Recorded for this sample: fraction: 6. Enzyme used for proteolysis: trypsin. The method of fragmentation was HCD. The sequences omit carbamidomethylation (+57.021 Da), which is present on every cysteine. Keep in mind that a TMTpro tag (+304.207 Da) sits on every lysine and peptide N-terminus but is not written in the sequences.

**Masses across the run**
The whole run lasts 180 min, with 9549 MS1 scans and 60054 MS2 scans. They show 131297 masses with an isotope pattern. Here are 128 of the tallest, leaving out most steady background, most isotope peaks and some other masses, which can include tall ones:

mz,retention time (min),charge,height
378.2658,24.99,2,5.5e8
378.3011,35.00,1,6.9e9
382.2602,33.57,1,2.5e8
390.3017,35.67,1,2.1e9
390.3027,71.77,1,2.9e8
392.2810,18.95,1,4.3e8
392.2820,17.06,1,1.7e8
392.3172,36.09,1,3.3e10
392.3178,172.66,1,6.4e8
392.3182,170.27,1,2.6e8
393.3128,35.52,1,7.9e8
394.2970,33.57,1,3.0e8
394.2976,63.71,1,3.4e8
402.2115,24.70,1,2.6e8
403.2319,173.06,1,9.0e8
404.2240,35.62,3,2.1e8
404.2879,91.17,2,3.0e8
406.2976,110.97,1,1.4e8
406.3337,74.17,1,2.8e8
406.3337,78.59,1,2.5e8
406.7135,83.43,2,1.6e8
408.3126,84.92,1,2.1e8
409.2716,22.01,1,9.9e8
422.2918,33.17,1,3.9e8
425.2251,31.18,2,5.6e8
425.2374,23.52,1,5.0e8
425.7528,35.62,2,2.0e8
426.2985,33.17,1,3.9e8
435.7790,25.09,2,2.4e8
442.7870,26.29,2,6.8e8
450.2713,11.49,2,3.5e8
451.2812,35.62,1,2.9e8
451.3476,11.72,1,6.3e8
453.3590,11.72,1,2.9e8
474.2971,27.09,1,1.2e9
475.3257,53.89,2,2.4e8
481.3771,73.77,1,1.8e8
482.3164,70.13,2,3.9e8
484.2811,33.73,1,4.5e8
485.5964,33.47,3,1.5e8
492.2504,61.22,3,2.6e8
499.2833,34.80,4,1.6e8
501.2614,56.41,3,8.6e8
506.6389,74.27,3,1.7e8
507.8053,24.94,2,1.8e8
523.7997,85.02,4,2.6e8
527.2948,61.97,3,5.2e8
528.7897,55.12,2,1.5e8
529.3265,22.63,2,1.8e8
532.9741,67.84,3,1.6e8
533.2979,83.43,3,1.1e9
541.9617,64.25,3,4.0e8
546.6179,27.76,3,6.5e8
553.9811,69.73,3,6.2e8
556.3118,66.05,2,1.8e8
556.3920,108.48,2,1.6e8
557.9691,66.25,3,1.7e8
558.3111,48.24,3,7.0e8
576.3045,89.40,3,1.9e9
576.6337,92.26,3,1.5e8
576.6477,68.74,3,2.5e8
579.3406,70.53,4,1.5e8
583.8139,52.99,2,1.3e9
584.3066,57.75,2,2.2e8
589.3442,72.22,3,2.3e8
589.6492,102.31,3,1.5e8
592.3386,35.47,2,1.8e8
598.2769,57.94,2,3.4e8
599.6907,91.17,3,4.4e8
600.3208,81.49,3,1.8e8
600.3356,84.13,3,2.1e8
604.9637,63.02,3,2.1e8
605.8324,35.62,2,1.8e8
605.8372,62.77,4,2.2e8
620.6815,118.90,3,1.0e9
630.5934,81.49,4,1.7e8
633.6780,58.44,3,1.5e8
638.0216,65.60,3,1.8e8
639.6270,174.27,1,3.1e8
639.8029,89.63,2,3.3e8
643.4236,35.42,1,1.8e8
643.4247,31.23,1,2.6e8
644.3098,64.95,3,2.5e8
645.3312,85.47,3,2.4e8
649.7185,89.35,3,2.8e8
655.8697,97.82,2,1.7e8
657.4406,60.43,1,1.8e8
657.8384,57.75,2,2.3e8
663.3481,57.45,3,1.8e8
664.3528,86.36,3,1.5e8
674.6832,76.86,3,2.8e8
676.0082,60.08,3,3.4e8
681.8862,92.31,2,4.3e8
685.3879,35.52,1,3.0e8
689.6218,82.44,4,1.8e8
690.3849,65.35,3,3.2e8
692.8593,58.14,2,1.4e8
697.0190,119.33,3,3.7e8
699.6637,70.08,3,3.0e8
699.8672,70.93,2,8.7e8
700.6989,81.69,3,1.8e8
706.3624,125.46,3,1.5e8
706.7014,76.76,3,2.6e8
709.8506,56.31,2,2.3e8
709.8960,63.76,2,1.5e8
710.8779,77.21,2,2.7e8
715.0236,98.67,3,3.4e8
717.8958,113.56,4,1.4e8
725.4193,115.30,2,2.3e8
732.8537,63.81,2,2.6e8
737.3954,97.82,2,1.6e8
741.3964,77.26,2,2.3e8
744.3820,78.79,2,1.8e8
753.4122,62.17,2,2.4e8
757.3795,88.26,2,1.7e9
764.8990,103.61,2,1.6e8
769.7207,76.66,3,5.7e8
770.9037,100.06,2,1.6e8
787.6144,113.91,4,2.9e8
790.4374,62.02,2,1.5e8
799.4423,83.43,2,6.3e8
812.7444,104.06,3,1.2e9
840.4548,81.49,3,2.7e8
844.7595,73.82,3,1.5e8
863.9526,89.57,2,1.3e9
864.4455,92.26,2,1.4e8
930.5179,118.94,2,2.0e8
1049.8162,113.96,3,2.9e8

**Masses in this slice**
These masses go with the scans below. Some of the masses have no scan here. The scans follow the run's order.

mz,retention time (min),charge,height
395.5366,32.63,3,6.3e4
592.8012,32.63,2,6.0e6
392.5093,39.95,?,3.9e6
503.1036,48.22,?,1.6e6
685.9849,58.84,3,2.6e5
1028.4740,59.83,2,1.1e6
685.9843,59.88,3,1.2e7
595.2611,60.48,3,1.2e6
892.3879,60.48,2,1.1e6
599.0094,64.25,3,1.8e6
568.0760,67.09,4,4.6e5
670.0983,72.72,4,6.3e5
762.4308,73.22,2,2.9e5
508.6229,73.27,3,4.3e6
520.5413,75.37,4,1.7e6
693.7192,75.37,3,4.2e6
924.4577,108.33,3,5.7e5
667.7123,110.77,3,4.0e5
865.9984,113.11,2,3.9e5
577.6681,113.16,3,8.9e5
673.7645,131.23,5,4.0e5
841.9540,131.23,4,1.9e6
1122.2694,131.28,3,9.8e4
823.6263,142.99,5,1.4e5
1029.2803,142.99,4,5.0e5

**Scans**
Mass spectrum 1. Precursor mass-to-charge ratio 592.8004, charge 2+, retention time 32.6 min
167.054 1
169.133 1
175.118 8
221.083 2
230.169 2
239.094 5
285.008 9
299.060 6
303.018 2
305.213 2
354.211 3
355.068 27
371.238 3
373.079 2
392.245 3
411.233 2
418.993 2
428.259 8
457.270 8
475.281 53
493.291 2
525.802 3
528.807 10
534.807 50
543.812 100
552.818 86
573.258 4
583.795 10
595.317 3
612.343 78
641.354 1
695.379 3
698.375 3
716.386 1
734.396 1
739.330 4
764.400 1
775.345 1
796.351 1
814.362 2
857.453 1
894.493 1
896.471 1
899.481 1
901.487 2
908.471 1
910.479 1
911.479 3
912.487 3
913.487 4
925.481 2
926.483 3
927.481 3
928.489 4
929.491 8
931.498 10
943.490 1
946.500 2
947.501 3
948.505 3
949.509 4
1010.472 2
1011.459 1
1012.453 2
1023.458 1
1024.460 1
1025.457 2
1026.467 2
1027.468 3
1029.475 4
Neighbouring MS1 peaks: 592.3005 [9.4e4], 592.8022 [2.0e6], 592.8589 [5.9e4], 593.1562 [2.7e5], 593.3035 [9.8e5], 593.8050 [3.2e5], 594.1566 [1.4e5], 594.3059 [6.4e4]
What each peak is:
175.118 → y1
371.238 → y3
428.259 → y4
612.343 → y6
392.245 → b1
573.258 → b2
814.362 → b5
354.211 → y3-NH3
411.233 → y4-NH3
595.317 → y6-NH3
695.379 → y7-H3PO4
775.345 → y7-H2O
475.281 → b2-H3PO4
739.330 → b4-H2O
716.386 → b5-H3PO4
796.351 → b5-H2O
543.812 → precursor-H3PO4(2+)
583.795 → precursor-H2O(2+)
305.213 → intact tag
First choice: ST(+79.97)PSGPVR (confident)

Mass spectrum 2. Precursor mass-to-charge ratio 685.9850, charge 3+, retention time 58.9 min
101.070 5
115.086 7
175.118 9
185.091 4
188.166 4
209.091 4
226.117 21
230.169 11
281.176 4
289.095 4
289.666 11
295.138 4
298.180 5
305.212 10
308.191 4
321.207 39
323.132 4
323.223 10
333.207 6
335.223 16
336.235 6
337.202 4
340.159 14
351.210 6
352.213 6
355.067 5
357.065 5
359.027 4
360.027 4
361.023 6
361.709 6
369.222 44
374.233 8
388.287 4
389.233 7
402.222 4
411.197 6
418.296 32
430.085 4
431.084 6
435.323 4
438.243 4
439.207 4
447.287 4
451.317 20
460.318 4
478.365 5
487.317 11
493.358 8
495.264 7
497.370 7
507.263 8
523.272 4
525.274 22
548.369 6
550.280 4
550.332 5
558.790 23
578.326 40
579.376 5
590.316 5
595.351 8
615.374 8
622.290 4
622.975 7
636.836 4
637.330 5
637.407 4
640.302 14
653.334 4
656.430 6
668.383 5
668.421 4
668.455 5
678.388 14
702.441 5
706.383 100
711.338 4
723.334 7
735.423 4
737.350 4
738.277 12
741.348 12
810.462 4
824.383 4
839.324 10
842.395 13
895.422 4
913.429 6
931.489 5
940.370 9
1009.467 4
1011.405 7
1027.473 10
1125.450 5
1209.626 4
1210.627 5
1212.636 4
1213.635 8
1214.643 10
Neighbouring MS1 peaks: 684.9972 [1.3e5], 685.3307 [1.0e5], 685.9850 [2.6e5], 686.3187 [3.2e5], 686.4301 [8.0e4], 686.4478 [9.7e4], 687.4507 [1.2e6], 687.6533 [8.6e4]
What each peak is:
175.118 → y1
369.222 → y3
738.277 → y6
839.324 → y7
940.370 → y8
1011.405 → y9
1125.450 → y10
418.296 → b1
578.326 → b2
706.383 → b3
931.489 → b5
351.210 → y3-H2O
438.243 → y4-H3PO4
525.274 → y5-H3PO4
640.302 → y6-H3PO4
741.348 → y7-H3PO4
842.395 → y8-H3PO4
913.429 → y9-H3PO4
1027.473 → y10-H3PO4
550.332 → a2
678.388 → a3
226.117 → int QP
289.095 → int CQ
340.159 → int PQN
411.197 → int PQNA
101.070 → imm Q
305.212 → intact tag
First choice: LCQPQNATTDSS(+79.97)PPR (confident)

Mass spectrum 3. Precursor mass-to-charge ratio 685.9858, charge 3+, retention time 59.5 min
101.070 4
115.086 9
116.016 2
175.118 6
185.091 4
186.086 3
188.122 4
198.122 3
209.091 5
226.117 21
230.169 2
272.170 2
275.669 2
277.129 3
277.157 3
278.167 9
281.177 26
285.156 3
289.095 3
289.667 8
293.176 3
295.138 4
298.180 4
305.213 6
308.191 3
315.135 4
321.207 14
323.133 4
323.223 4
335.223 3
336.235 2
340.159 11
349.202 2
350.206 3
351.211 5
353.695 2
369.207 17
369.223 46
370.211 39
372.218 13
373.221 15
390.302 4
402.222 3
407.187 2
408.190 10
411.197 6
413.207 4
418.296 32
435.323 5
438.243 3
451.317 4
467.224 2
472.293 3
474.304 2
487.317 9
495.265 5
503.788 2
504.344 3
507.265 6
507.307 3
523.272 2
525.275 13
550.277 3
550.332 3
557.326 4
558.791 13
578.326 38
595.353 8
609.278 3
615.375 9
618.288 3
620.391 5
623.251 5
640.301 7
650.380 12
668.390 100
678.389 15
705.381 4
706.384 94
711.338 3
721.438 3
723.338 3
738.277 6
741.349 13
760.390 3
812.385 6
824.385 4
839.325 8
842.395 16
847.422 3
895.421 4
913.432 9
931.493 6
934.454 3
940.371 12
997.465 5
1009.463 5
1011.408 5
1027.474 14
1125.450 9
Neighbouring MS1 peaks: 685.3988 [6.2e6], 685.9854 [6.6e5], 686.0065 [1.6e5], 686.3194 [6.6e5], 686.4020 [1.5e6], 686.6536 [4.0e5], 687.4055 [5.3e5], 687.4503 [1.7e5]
Same precursor as scan 2. Recurring here: that scan's b5, y1, y3, y6, y7, y8, y9 and y10.
What each peak is:
175.118 → y1
272.170 → y2
369.223 → y3
623.251 → y5
738.277 → y6
839.325 → y7
940.371 → y8
1011.408 → y9
1125.450 → y10
418.296 → b1
578.326 → b2
706.384 → b3
931.493 → b5
351.211 → y3-H2O
438.243 → y4-H3PO4
525.275 → y5-H3PO4
640.301 → y6-H3PO4
741.349 → y7-H3PO4
842.395 → y8-H3PO4
913.432 → y9-H3PO4
1027.474 → y10-H3PO4
390.302 → a1
550.332 → a2
678.389 → a3
186.086 → int NA
198.122 → int QP-CO
226.117 → int QP
289.095 → int CQ
340.159 → int PQN
411.197 → int PQNA
101.070 → imm Q
305.213 → intact tag
First choice: LCQPQNATTDSS(+79.97)PPR (fairly confident)

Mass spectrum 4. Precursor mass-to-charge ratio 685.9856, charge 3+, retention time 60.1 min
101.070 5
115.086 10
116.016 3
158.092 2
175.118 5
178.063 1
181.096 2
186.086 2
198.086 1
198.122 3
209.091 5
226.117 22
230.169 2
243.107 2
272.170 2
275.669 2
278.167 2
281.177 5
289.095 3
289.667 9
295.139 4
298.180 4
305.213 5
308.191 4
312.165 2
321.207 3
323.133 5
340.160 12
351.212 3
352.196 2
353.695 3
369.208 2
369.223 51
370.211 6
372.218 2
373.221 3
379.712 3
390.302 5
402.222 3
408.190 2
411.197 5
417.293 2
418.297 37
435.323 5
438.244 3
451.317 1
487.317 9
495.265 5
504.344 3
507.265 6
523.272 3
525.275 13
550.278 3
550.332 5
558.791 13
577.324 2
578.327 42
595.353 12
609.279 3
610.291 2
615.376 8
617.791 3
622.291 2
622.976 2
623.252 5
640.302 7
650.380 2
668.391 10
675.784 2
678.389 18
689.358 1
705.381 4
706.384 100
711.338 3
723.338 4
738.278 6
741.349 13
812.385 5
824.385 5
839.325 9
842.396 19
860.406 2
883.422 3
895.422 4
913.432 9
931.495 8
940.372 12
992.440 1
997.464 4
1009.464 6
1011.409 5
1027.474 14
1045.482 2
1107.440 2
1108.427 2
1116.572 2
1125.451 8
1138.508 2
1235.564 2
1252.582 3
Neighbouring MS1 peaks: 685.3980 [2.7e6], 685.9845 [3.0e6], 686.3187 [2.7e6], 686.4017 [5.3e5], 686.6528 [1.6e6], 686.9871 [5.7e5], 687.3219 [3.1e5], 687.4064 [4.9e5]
The same precursor as scan 3. The peaks in common include scan 3's y2, y3, y5, y6, y7, y8, y9 and y10.
What each peak is:
175.118 → y1
272.170 → y2
369.223 → y3
623.252 → y5
738.278 → y6
839.325 → y7
940.372 → y8
1011.409 → y9
1125.451 → y10
675.784 → y12(2+)
418.297 → b1
578.327 → b2
706.384 → b3
931.495 → b5
1116.572 → b7
158.092 → y1-NH3
351.212 → y3-H2O
352.196 → y3-NH3
438.244 → y4-H3PO4
525.275 → y5-H3PO4
640.302 → y6-H3PO4
741.349 → y7-H3PO4
842.396 → y8-H3PO4
913.432 → y9-H3PO4
1027.474 → y10-H3PO4
1107.440 → y10-H2O
1108.427 → y10-NH3
1252.582 → y12-H3PO4
689.358 → b3-NH3
390.302 → a1
550.332 → a2
678.389 → a3
186.086 → int NA
198.122 → int QP-CO
226.117 → int QP
243.107 → int QN
289.095 → int CQ
340.160 → int PQN
411.197 → int PQNA
101.070 → imm Q
305.213 → intact tag
First choice: LCQPQNATTDSS(+79.97)PPR (fairly confident)

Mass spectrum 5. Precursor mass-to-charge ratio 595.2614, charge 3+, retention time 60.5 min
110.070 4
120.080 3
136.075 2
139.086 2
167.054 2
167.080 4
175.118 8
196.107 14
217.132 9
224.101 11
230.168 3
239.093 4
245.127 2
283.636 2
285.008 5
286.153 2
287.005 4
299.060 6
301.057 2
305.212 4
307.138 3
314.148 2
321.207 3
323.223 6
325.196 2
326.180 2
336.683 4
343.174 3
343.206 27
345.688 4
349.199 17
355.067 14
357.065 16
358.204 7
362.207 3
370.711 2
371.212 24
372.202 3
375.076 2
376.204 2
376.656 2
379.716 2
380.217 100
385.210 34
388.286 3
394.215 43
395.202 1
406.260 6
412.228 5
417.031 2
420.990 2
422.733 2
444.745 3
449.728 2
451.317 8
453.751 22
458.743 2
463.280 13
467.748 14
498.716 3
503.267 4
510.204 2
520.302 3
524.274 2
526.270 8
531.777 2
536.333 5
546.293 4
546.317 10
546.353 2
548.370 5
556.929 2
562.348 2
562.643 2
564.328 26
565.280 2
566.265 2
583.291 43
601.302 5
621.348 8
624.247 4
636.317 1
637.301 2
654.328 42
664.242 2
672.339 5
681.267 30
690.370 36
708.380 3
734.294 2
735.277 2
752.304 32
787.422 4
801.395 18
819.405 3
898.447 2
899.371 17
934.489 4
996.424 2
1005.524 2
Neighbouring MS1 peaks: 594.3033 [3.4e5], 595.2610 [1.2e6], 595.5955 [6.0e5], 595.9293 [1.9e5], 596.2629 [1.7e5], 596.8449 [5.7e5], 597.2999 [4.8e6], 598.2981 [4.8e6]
What each peak is:
175.118 → y1
343.206 → y3
510.204 → y4
624.247 → y5
681.267 → y6
752.304 → y7
376.656 → y7(2+)
899.371 → y8
996.424 → y9
498.716 → y9(2+)
406.260 → b1
463.280 → b2
564.328 → b3
621.348 → b4
325.196 → y3-H2O
326.180 → y3-NH3
412.228 → y4-H3PO4
526.270 → y5-H3PO4
583.291 → y6-H3PO4
664.242 → y6-NH3
654.328 → y7-H3PO4
734.294 → y7-H2O
735.277 → y7-NH3
801.395 → y8-H3PO4
898.447 → y9-H3PO4
449.728 → y9-H3PO4(2+)
546.317 → b3-H2O
690.370 → b5-H3PO4
787.422 → b6-H3PO4
934.489 → b7-H3PO4
1005.524 → b8-H3PO4
536.333 → a3
217.132 → int PF-CO
245.127 → int PF
120.080 → imm F
305.212 → intact tag
First choice: TGTGS(+79.97)PFAGNS(+79.97)PAR (confident)

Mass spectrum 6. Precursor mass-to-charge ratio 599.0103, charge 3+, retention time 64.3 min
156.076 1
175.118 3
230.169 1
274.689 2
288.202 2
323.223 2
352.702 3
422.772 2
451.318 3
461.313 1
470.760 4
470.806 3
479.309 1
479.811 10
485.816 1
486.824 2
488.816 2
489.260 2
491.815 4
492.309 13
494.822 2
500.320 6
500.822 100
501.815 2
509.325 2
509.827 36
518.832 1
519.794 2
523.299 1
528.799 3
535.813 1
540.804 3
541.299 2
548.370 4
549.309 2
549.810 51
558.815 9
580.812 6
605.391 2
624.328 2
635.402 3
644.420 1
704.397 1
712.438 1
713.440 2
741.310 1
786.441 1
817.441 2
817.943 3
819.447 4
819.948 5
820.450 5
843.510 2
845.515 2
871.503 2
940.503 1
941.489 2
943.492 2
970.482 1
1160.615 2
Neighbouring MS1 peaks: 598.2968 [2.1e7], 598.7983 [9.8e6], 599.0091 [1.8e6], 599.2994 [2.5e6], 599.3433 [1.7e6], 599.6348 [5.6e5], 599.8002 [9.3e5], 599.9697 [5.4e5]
What each peak is:
451.318 → y1
548.370 → y2
274.689 → y2(2+)
635.402 → y3
461.313 → b1
704.397 → b4
352.702 → b4(2+)
523.299 → b7(2+)
1160.615 → b8
580.812 → b8(2+)
624.328 → b9(2+)
786.441 → b5-NH3
First choice: RAGDVLEDSPK (fairly confident)

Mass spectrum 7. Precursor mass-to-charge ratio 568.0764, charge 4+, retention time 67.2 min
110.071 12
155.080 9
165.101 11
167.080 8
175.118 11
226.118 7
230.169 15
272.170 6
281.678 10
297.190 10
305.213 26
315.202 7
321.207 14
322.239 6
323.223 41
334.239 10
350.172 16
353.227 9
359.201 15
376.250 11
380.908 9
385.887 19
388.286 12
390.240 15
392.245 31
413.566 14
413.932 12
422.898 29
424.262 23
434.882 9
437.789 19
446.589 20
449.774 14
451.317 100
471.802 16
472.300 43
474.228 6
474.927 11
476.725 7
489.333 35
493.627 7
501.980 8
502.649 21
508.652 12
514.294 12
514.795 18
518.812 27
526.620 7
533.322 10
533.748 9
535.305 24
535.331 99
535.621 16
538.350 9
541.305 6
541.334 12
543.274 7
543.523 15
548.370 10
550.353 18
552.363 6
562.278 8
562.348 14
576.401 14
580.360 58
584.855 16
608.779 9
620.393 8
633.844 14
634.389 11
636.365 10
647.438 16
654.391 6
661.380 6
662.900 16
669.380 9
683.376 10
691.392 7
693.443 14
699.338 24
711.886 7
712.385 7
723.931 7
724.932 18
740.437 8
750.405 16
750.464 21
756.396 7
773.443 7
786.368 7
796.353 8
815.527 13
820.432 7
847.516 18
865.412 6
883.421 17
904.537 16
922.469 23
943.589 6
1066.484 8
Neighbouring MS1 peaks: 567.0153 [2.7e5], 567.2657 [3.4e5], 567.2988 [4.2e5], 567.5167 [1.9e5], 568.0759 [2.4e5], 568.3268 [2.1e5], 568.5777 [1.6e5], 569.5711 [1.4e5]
What each peak is:
451.317 → y1
580.360 → y2
693.443 → y3
750.464 → y4
847.516 → y5
424.262 → y5(2+)
904.537 → y6
437.789 → b2(2+)
633.844 → b5(2+)
422.898 → b5(3+)
683.376 → b6(2+)
711.886 → b7(2+)
474.927 → b7(3+)
562.348 → y2-H2O
281.678 → y2-H2O(2+)
943.589 → b3-H3PO4
472.300 → b3-H3PO4(2+)
584.855 → b5-H3PO4(2+)
634.389 → b6-H3PO4(2+)
662.900 → b7-H3PO4(2+)
110.071 → imm H
305.213 → intact tag
712.385 → b7(2+) M+1
First choice: KHS(+79.97)PQVGPGLEK (confident)

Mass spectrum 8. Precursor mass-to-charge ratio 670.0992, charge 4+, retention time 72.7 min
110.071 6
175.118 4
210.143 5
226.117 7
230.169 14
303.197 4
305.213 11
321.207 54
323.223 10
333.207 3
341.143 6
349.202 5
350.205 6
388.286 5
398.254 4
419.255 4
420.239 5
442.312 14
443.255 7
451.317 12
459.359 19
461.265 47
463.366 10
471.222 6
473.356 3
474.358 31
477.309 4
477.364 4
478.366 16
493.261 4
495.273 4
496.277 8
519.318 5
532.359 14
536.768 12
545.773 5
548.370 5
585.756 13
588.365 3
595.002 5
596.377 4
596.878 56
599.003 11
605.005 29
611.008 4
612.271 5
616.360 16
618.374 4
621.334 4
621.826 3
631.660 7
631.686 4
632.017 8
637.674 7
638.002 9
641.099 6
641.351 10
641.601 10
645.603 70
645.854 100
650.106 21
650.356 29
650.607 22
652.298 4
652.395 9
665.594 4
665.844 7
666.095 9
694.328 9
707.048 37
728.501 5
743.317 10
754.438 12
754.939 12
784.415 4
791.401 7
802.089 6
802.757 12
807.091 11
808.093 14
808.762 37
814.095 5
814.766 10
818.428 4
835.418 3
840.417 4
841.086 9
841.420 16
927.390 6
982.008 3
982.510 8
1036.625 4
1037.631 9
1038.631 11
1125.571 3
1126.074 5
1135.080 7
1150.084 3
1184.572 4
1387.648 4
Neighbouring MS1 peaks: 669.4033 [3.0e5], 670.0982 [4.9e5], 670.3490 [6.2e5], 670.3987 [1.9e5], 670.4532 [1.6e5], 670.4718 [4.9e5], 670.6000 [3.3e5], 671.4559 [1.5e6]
What each peak is:
451.317 → y1
442.312 → y2(2+)
596.878 → y5(2+)
398.254 → y5(3+)
754.438 → y7(2+)
631.686 → y10(3+)
707.048 → y12(3+)
471.222 → b5(2+)
585.756 → b7(2+)
743.317 → b9(2+)
588.365 → y5-NH3(2+)
652.395 → y6-H2O(2+)
461.265 → b2-H3PO4
536.768 → b7-H3PO4(2+)
1387.648 → b9-H3PO4
694.328 → b9-H3PO4(2+)
645.603 → precursor-H3PO4(4+)
665.594 → precursor-H2O(4+)
665.844 → precursor-NH3(4+)
612.271 → int PERND
305.213 → intact tag
632.017 → y10(3+) M+1
645.854 → precursor-H3PO4(4+) M+1
666.095 → precursor-NH3(4+) M+1
754.939 → y7(2+) M+1
First choice: SS(+79.97)PERNDWEPPDKK (fairly confident); else S(+79.97)SPERNDWEPPDKK (doubtful)
The site of the modification is ambiguous.

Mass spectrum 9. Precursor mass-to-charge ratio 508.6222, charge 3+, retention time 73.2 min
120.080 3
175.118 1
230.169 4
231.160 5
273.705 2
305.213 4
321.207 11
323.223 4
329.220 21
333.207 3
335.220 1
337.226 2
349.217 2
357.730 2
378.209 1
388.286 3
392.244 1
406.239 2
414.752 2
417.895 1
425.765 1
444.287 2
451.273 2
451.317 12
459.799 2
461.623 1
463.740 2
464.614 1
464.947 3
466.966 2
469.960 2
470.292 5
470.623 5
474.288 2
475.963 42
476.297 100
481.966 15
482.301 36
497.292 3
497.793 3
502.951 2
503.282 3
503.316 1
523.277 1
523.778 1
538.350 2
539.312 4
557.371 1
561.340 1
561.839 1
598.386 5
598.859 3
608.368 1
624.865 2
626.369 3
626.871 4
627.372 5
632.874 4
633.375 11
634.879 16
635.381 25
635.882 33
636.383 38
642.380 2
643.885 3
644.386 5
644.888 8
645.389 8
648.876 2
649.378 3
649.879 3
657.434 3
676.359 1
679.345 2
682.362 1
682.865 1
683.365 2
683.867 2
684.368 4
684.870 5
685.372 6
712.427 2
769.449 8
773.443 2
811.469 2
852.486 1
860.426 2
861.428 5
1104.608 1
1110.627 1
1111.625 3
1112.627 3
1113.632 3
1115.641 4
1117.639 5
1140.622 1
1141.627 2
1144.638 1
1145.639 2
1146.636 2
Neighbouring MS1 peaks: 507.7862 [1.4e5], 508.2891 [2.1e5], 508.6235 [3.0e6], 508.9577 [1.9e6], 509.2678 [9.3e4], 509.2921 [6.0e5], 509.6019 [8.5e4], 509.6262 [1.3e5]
What each peak is:
451.317 → y1
598.386 → y2
712.427 → y3
769.449 → y4
231.160 → b1(2+)
378.209 → b3(2+)
463.740 → b5(2+)
852.486 → y5-H3PO4
523.277 → y6-H2O(2+)
557.371 → b2-NH3
657.434 → b3-H3PO4
329.220 → b3-H3PO4(2+)
357.730 → b4-H3PO4(2+)
414.752 → b5-H3PO4(2+)
475.963 → precursor-H3PO4(3+)
502.951 → precursor-NH3(3+)
120.080 → imm F
305.213 → intact tag
503.282 → precursor-NH3(3+) M+1
523.778 → y6-H2O(2+) M+1
First choice: RLT(+79.97)GNFK (fairly confident)

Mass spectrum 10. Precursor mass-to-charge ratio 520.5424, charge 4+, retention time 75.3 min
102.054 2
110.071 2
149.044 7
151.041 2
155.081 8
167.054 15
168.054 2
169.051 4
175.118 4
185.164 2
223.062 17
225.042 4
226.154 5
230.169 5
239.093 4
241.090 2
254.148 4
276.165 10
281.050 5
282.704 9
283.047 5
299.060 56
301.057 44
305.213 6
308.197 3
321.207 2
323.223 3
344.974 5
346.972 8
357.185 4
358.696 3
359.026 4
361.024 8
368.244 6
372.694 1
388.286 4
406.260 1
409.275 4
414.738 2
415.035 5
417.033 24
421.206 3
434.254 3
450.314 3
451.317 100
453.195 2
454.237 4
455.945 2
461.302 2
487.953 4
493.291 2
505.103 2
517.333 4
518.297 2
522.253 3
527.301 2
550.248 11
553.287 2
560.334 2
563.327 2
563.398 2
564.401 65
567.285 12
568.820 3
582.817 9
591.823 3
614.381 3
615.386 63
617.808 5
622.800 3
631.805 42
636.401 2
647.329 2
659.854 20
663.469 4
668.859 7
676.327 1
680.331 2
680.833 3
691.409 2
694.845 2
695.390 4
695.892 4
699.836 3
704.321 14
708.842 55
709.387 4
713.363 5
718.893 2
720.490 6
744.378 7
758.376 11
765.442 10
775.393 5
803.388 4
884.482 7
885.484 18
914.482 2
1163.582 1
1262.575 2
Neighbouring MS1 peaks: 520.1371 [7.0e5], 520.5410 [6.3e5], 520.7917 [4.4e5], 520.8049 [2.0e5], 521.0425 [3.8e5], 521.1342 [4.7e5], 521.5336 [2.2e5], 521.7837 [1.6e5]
What each peak is:
451.317 → y1
564.401 → y2
282.704 → y2(2+)
663.469 → y3
720.490 → y4
409.275 → y5(2+)
713.363 → b3
357.185 → b3(2+)
454.237 → b5(2+)
567.285 → b7(2+)
631.805 → b8(2+)
680.331 → b9(2+)
708.842 → b10(2+)
758.376 → b11(2+)
615.386 → b3-H3PO4
308.197 → b3-H3PO4(2+)
518.297 → b7-H3PO4(2+)
582.817 → b8-H3PO4(2+)
622.800 → b8-H2O(2+)
659.854 → b10-H3PO4(2+)
699.836 → b10-H2O(2+)
709.387 → b11-H3PO4(2+)
155.081 → int PG
254.148 → int PGV
421.206 → int PPPE
453.195 → int PPEE
550.248 → int PPPEE
102.054 → imm E
305.213 → intact tag
680.833 → b9(2+) M+1
First choice: ART(+79.97)PPPEEPGVLK (fairly confident)

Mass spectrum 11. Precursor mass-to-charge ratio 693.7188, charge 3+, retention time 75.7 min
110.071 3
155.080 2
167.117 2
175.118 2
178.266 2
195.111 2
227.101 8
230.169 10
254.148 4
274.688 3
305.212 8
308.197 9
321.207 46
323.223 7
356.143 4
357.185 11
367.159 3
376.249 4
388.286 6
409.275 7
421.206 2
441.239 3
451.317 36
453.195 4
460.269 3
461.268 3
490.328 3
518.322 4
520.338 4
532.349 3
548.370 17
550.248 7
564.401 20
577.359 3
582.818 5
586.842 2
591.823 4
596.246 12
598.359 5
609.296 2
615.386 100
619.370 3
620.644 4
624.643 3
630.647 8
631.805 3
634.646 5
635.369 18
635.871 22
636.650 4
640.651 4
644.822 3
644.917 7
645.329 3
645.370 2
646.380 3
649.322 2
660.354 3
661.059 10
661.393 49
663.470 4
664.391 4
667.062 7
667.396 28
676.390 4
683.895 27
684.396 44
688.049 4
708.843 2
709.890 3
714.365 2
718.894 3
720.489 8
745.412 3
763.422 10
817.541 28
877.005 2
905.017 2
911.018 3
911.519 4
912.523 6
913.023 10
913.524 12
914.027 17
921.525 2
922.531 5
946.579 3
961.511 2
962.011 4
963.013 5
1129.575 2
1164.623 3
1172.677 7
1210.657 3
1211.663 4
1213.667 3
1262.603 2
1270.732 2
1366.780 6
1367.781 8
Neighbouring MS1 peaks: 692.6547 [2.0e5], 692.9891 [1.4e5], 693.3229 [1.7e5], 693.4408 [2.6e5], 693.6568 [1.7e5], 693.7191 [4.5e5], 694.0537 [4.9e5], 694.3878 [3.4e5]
Same neutral mass as scan 10, in a different charge state and at about the same time. Recurring here: scan 10's b3(2+), b8(2+), b10(2+), y1, y2, y3, y4 and y5(2+).
What each peak is:
451.317 → y1
564.401 → y2
663.470 → y3
720.489 → y4
817.541 → y5
409.275 → y5(2+)
946.579 → y6
1172.677 → y8
586.842 → y8(2+)
635.369 → y9(2+)
1366.780 → y10
683.895 → y10(2+)
376.249 → b1
532.349 → b2
357.185 → b3(2+)
1262.603 → b8
631.805 → b8(2+)
708.843 → b10(2+)
615.386 → b3-H3PO4
308.197 → b3-H3PO4(2+)
1164.623 → b8-H3PO4
582.818 → b8-H3PO4(2+)
661.059 → precursor-H3PO4(3+)
688.049 → precursor-NH3(3+)
254.148 → int PGV
356.143 → int PEE
421.206 → int PPPE
453.195 → int PPEE
550.248 → int PPPEE
305.212 → intact tag
635.871 → y9(2+) M+1
684.396 → y10(2+) M+1
1367.781 → y10 M+1
First choice: ART(+79.97)PPPEEPGVLK (confident)

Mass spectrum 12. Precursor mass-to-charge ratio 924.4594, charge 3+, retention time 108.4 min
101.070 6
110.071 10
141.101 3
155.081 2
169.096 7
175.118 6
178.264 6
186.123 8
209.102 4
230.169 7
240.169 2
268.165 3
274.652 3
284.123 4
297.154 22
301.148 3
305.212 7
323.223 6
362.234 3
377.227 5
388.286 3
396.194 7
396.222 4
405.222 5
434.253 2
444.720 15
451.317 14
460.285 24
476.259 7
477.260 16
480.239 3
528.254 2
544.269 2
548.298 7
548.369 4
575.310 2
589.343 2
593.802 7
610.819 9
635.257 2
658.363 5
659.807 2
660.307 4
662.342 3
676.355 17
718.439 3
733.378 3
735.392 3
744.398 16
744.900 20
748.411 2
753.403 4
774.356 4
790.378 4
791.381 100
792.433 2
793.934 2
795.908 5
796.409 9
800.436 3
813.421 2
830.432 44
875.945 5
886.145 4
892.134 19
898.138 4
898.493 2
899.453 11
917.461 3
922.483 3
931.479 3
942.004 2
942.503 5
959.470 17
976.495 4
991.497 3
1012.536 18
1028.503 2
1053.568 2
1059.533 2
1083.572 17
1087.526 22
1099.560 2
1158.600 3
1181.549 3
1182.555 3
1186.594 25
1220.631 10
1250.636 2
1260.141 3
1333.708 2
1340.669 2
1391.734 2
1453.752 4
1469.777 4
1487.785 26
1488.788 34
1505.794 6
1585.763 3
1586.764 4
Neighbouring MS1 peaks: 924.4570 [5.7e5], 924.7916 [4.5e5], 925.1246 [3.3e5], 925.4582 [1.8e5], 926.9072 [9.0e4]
What each peak is:
175.118 → y1
460.285 → y4
575.310 → y5
662.342 → y6
733.378 → y7
830.432 → y8
1181.549 → y11
659.807 → y12(2+)
1585.763 → y15
362.234 → b1
477.260 → b2
548.298 → b3
676.355 → b4
791.381 → b5
959.470 → b7
1087.526 → b8
1186.594 → b9
1340.669 → b11
1453.752 → b12
795.908 → b13(2+)
186.123 → y3-H2O(2+)
899.453 → y9-H3PO4
1012.536 → y10-H3PO4
1083.572 → y11-H3PO4
1220.631 → y12-H3PO4
610.819 → y12-H3PO4(2+)
1333.708 → y13-H3PO4
1487.785 → y15-H3PO4
744.398 → y15-H3PO4(2+)
793.934 → y16-H3PO4(2+)
942.004 → y19-H3PO4(2+)
774.356 → b5-NH3
922.483 → b16-H3PO4(2+)
931.479 → a7
1059.533 → a8
1158.600 → a9
141.101 → int PA-CO
155.081 → int PG
169.096 → int PA
209.102 → int HA
268.165 → int PGL
284.123 → int DPA
297.154 → int PAQ
396.222 → int PAQV
405.222 → int PGLH
476.259 → int PGLHA
589.343 → int PGLHAL
101.070 → imm Q
110.071 → imm H
305.212 → intact tag
660.307 → y12(2+) M+1
744.900 → y15-H3PO4(2+) M+1
796.409 → b13(2+) M+1
1182.555 → y11 M+1
1488.788 → y15-H3PO4 M+1
1586.764 → y15 M+1
First choice: GDAQDPAQVPGLHALS(+79.97)PASDATLR (fairly confident)

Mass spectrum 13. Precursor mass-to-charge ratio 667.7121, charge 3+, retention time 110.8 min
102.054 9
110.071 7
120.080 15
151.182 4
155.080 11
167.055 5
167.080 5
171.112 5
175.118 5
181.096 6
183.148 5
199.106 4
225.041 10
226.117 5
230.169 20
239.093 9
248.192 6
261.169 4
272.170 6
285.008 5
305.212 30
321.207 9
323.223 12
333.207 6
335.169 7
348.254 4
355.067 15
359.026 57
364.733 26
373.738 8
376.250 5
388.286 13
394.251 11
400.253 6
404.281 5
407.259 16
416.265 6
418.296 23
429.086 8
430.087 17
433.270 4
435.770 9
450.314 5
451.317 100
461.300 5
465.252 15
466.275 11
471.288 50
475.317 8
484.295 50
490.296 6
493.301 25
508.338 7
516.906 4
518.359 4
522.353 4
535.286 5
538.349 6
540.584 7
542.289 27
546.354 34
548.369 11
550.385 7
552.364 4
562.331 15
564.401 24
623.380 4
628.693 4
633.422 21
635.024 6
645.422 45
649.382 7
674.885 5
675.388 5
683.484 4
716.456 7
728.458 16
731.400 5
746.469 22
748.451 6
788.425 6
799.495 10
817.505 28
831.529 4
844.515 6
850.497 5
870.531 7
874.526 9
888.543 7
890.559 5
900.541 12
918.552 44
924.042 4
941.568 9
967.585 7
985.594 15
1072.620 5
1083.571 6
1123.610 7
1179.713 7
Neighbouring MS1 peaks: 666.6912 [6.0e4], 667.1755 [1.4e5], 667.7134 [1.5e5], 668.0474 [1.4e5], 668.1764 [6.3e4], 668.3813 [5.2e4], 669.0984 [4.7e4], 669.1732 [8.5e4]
What each peak is:
451.317 → y1
564.401 → y2
731.400 → y3
465.252 → y5(2+)
1083.571 → y7
542.289 → y7(2+)
418.296 → b1
475.317 → b2
546.354 → b3
645.422 → b4
746.469 → b5
817.505 → b6
918.552 → b7
1072.620 → b9
633.422 → y3-H3PO4
831.529 → y5-H3PO4
416.265 → y5-H3PO4(2+)
888.543 → y6-H3PO4
985.594 → y7-H3PO4
493.301 → y7-H3PO4(2+)
728.458 → b5-H2O
799.495 → b6-H2O
900.541 → b7-H2O
518.359 → a3
890.559 → a7
155.080 → int PG
171.112 → int AV
181.096 → int TP-H2O
199.106 → int TP
305.212 → intact tag
First choice: LGAVTATPGPTS(+79.97)LK (fairly confident)

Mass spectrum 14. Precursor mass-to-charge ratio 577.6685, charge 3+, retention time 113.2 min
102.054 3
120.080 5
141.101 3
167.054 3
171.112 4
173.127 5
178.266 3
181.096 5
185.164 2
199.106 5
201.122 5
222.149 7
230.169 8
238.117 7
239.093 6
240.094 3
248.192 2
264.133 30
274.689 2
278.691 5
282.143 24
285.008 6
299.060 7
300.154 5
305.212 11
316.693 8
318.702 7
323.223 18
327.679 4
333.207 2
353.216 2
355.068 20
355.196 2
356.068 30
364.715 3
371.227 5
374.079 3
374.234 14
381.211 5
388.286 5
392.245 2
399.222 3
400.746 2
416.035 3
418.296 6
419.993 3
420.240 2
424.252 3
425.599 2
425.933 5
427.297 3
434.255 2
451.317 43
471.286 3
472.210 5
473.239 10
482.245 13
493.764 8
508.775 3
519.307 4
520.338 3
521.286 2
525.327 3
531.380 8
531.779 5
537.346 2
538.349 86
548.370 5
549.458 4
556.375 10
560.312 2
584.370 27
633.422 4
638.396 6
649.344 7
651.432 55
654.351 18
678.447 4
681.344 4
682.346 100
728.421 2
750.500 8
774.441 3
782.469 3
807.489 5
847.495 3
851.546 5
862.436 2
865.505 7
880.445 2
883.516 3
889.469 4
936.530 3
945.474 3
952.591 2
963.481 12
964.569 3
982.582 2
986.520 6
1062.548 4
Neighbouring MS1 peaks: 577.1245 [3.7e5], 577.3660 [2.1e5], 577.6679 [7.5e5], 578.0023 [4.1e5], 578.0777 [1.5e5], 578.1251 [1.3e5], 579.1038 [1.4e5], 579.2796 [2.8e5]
What each peak is:
451.317 → y1
538.349 → y2
651.432 → y3
750.500 → y4
851.546 → y5
952.591 → y6
525.327 → y7(2+)
472.210 → b1
682.346 → b3
880.445 → b5
520.338 → y2-H2O
633.422 → y3-H2O
471.286 → b2-H3PO4
584.370 → b3-H3PO4
782.469 → b5-H3PO4
862.436 → b5-H2O
883.516 → b6-H3PO4
963.481 → b6-H2O
982.582 → b7-H3PO4
1062.548 → b7-H2O
654.351 → a3
171.112 → int PT-CO
173.127 → int TV-CO
181.096 → int PT-H2O
199.106 → int PT
201.122 → int TV
282.143 → int PTT-H2O
300.154 → int PTT
399.222 → int PTTV
305.212 → intact tag
First choice: S(+79.97)PLPTTVLSK (confident)

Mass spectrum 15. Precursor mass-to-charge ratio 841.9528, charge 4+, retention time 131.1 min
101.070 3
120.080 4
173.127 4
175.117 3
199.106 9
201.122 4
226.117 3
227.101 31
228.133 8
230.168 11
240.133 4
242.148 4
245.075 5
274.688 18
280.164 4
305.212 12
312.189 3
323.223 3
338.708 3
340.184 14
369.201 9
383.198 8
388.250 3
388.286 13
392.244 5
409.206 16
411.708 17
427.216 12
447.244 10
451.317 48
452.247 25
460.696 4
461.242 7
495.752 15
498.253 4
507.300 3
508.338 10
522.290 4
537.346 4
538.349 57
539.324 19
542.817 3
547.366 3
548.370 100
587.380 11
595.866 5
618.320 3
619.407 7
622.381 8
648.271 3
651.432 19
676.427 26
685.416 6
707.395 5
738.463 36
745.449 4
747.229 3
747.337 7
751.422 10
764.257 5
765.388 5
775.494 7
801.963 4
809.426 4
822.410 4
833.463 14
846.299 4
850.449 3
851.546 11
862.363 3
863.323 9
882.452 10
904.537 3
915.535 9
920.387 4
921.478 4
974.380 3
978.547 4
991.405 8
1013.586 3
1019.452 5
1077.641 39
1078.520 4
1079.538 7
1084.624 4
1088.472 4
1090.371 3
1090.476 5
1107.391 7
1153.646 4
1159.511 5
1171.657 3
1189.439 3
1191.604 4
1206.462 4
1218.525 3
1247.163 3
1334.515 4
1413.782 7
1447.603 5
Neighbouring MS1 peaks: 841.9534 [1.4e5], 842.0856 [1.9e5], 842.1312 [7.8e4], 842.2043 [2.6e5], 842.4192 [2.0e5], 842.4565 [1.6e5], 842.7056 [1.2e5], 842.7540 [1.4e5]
What each peak is:
451.317 → y1
548.370 → y2
274.688 → y2(2+)
619.407 → y3
676.427 → y4
775.494 → y5
388.250 → y5(2+)
904.537 → y6
452.247 → b1
920.387 → b5
1019.452 → b6
882.452 → b11(2+)
618.320 → b3-H3PO4
765.388 → b4-H3PO4
822.410 → b5-H3PO4
921.478 → b6-H3PO4
1088.472 → b7-H2O
1079.538 → b8-H3PO4
1159.511 → b8-H2O
833.463 → b11-H3PO4(2+)
226.117 → int APG
228.133 → int VGA
427.216 → int PSLE
498.253 → int PSLEA
587.380 → int PGK
120.080 → imm F
305.212 → intact tag
First choice: M(+15.99)PS(+79.97)FGVSAPGKPSLEASLEVGAPK (confident)

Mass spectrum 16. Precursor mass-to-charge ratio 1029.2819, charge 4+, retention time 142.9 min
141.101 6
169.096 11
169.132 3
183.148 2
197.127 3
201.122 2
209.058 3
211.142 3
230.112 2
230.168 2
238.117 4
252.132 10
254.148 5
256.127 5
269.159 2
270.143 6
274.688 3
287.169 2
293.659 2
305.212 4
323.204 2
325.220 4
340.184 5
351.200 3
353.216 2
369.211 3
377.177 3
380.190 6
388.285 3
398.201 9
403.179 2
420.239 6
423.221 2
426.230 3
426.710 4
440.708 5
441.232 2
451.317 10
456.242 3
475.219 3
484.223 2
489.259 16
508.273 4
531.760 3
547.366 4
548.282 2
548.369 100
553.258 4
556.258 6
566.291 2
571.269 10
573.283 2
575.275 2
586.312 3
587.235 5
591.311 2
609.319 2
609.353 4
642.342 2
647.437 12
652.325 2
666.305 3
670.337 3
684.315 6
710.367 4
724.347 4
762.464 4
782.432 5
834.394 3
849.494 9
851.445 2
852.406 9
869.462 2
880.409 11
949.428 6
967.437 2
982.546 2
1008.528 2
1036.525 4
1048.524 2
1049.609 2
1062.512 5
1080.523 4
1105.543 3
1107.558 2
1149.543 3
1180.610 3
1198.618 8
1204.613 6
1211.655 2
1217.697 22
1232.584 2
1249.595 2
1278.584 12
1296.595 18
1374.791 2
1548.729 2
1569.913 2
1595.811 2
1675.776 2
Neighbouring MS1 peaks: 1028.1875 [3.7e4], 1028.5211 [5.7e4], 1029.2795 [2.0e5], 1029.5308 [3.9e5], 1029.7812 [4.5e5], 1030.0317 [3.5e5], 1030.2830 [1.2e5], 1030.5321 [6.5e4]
What each peak is:
451.317 → y1
548.369 → y2
274.688 → y2(2+)
647.437 → y3
762.464 → y4
849.494 → y5
1049.609 → y7
1217.697 → y9
609.353 → y9(2+)
1569.913 → y13
420.239 → b1
587.235 → b2
880.409 → b5
967.437 → b6
1080.523 → b7
1296.595 → b9
489.259 → b2-H3PO4
586.312 → b3-H3PO4
782.432 → b5-H3PO4
869.462 → b6-H3PO4
949.428 → b6-H2O
982.546 → b7-H3PO4
1062.512 → b7-H2O
1149.543 → b8-H2O
1198.618 → b9-H3PO4
1278.584 → b9-H2O
1595.811 → b13-H3PO4
1675.776 → b13-H2O
141.101 → int PA-CO
169.096 → int PA
169.132 → int PV-CO
183.148 → int PL-CO
197.127 → int PV
201.122 → int SL
211.142 → int PL
230.112 → int TQ
238.117 → int PAS-H2O
252.132 → int PAT-H2O
254.148 → int PVG
256.127 → int PAS
270.143 → int PAT
340.184 → int PLE
353.216 → int PVGV
369.211 → int PASL
398.201 → int PATQ
403.179 → int SLSD
441.232 → int PLET
456.242 → int PASLS
508.273 → int PAPLE
556.258 → int PLETD
566.291 → int PATQPA
571.269 → int PASLSD
609.319 → int PAPLET
684.315 → int PLETDQ
305.212 → intact tag
First choice: DS(+79.97)PPVSLSEPATQPAPLETDQPVGVPASLSDVPK (fairly confident)

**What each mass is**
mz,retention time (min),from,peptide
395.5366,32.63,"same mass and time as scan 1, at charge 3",ST(+79.97)PSGPVR
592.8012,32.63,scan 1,ST(+79.97)PSGPVR
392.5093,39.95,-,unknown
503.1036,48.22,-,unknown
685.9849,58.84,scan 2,LCQPQNATTDSS(+79.97)PPR
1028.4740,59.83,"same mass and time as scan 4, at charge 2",LCQPQNATTDSS(+79.97)PPR
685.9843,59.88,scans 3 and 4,LCQPQNATTDSS(+79.97)PPR
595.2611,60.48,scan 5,TGTGS(+79.97)PFAGNS(+79.97)PAR
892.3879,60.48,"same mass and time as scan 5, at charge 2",TGTGS(+79.97)PFAGNS(+79.97)PAR
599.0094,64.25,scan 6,RAGDVLEDSPK
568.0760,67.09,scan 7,KHS(+79.97)PQVGPGLEK
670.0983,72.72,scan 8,SS(+79.97)PERNDWEPPDKK (site uncertain)
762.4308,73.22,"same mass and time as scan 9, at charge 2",RLT(+79.97)GNFK
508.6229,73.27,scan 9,RLT(+79.97)GNFK
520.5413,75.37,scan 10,ART(+79.97)PPPEEPGVLK
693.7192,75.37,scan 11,ART(+79.97)PPPEEPGVLK
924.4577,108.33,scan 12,GDAQDPAQVPGLHALS(+79.97)PASDATLR
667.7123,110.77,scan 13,LGAVTATPGPTS(+79.97)LK
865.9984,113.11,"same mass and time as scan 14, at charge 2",S(+79.97)PLPTTVLSK
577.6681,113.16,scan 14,S(+79.97)PLPTTVLSK
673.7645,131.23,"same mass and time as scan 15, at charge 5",M(+15.99)PS(+79.97)FGVSAPGKPSLEASLEVGAPK
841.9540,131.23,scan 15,M(+15.99)PS(+79.97)FGVSAPGKPSLEASLEVGAPK
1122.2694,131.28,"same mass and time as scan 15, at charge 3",M(+15.99)PS(+79.97)FGVSAPGKPSLEASLEVGAPK
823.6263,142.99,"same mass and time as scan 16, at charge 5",DS(+79.97)PPVSLSEPATQPAPLETDQPVGVPASLSDVPK
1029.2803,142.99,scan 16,DS(+79.97)PPVSLSEPATQPAPLETDQPVGVPASLSDVPK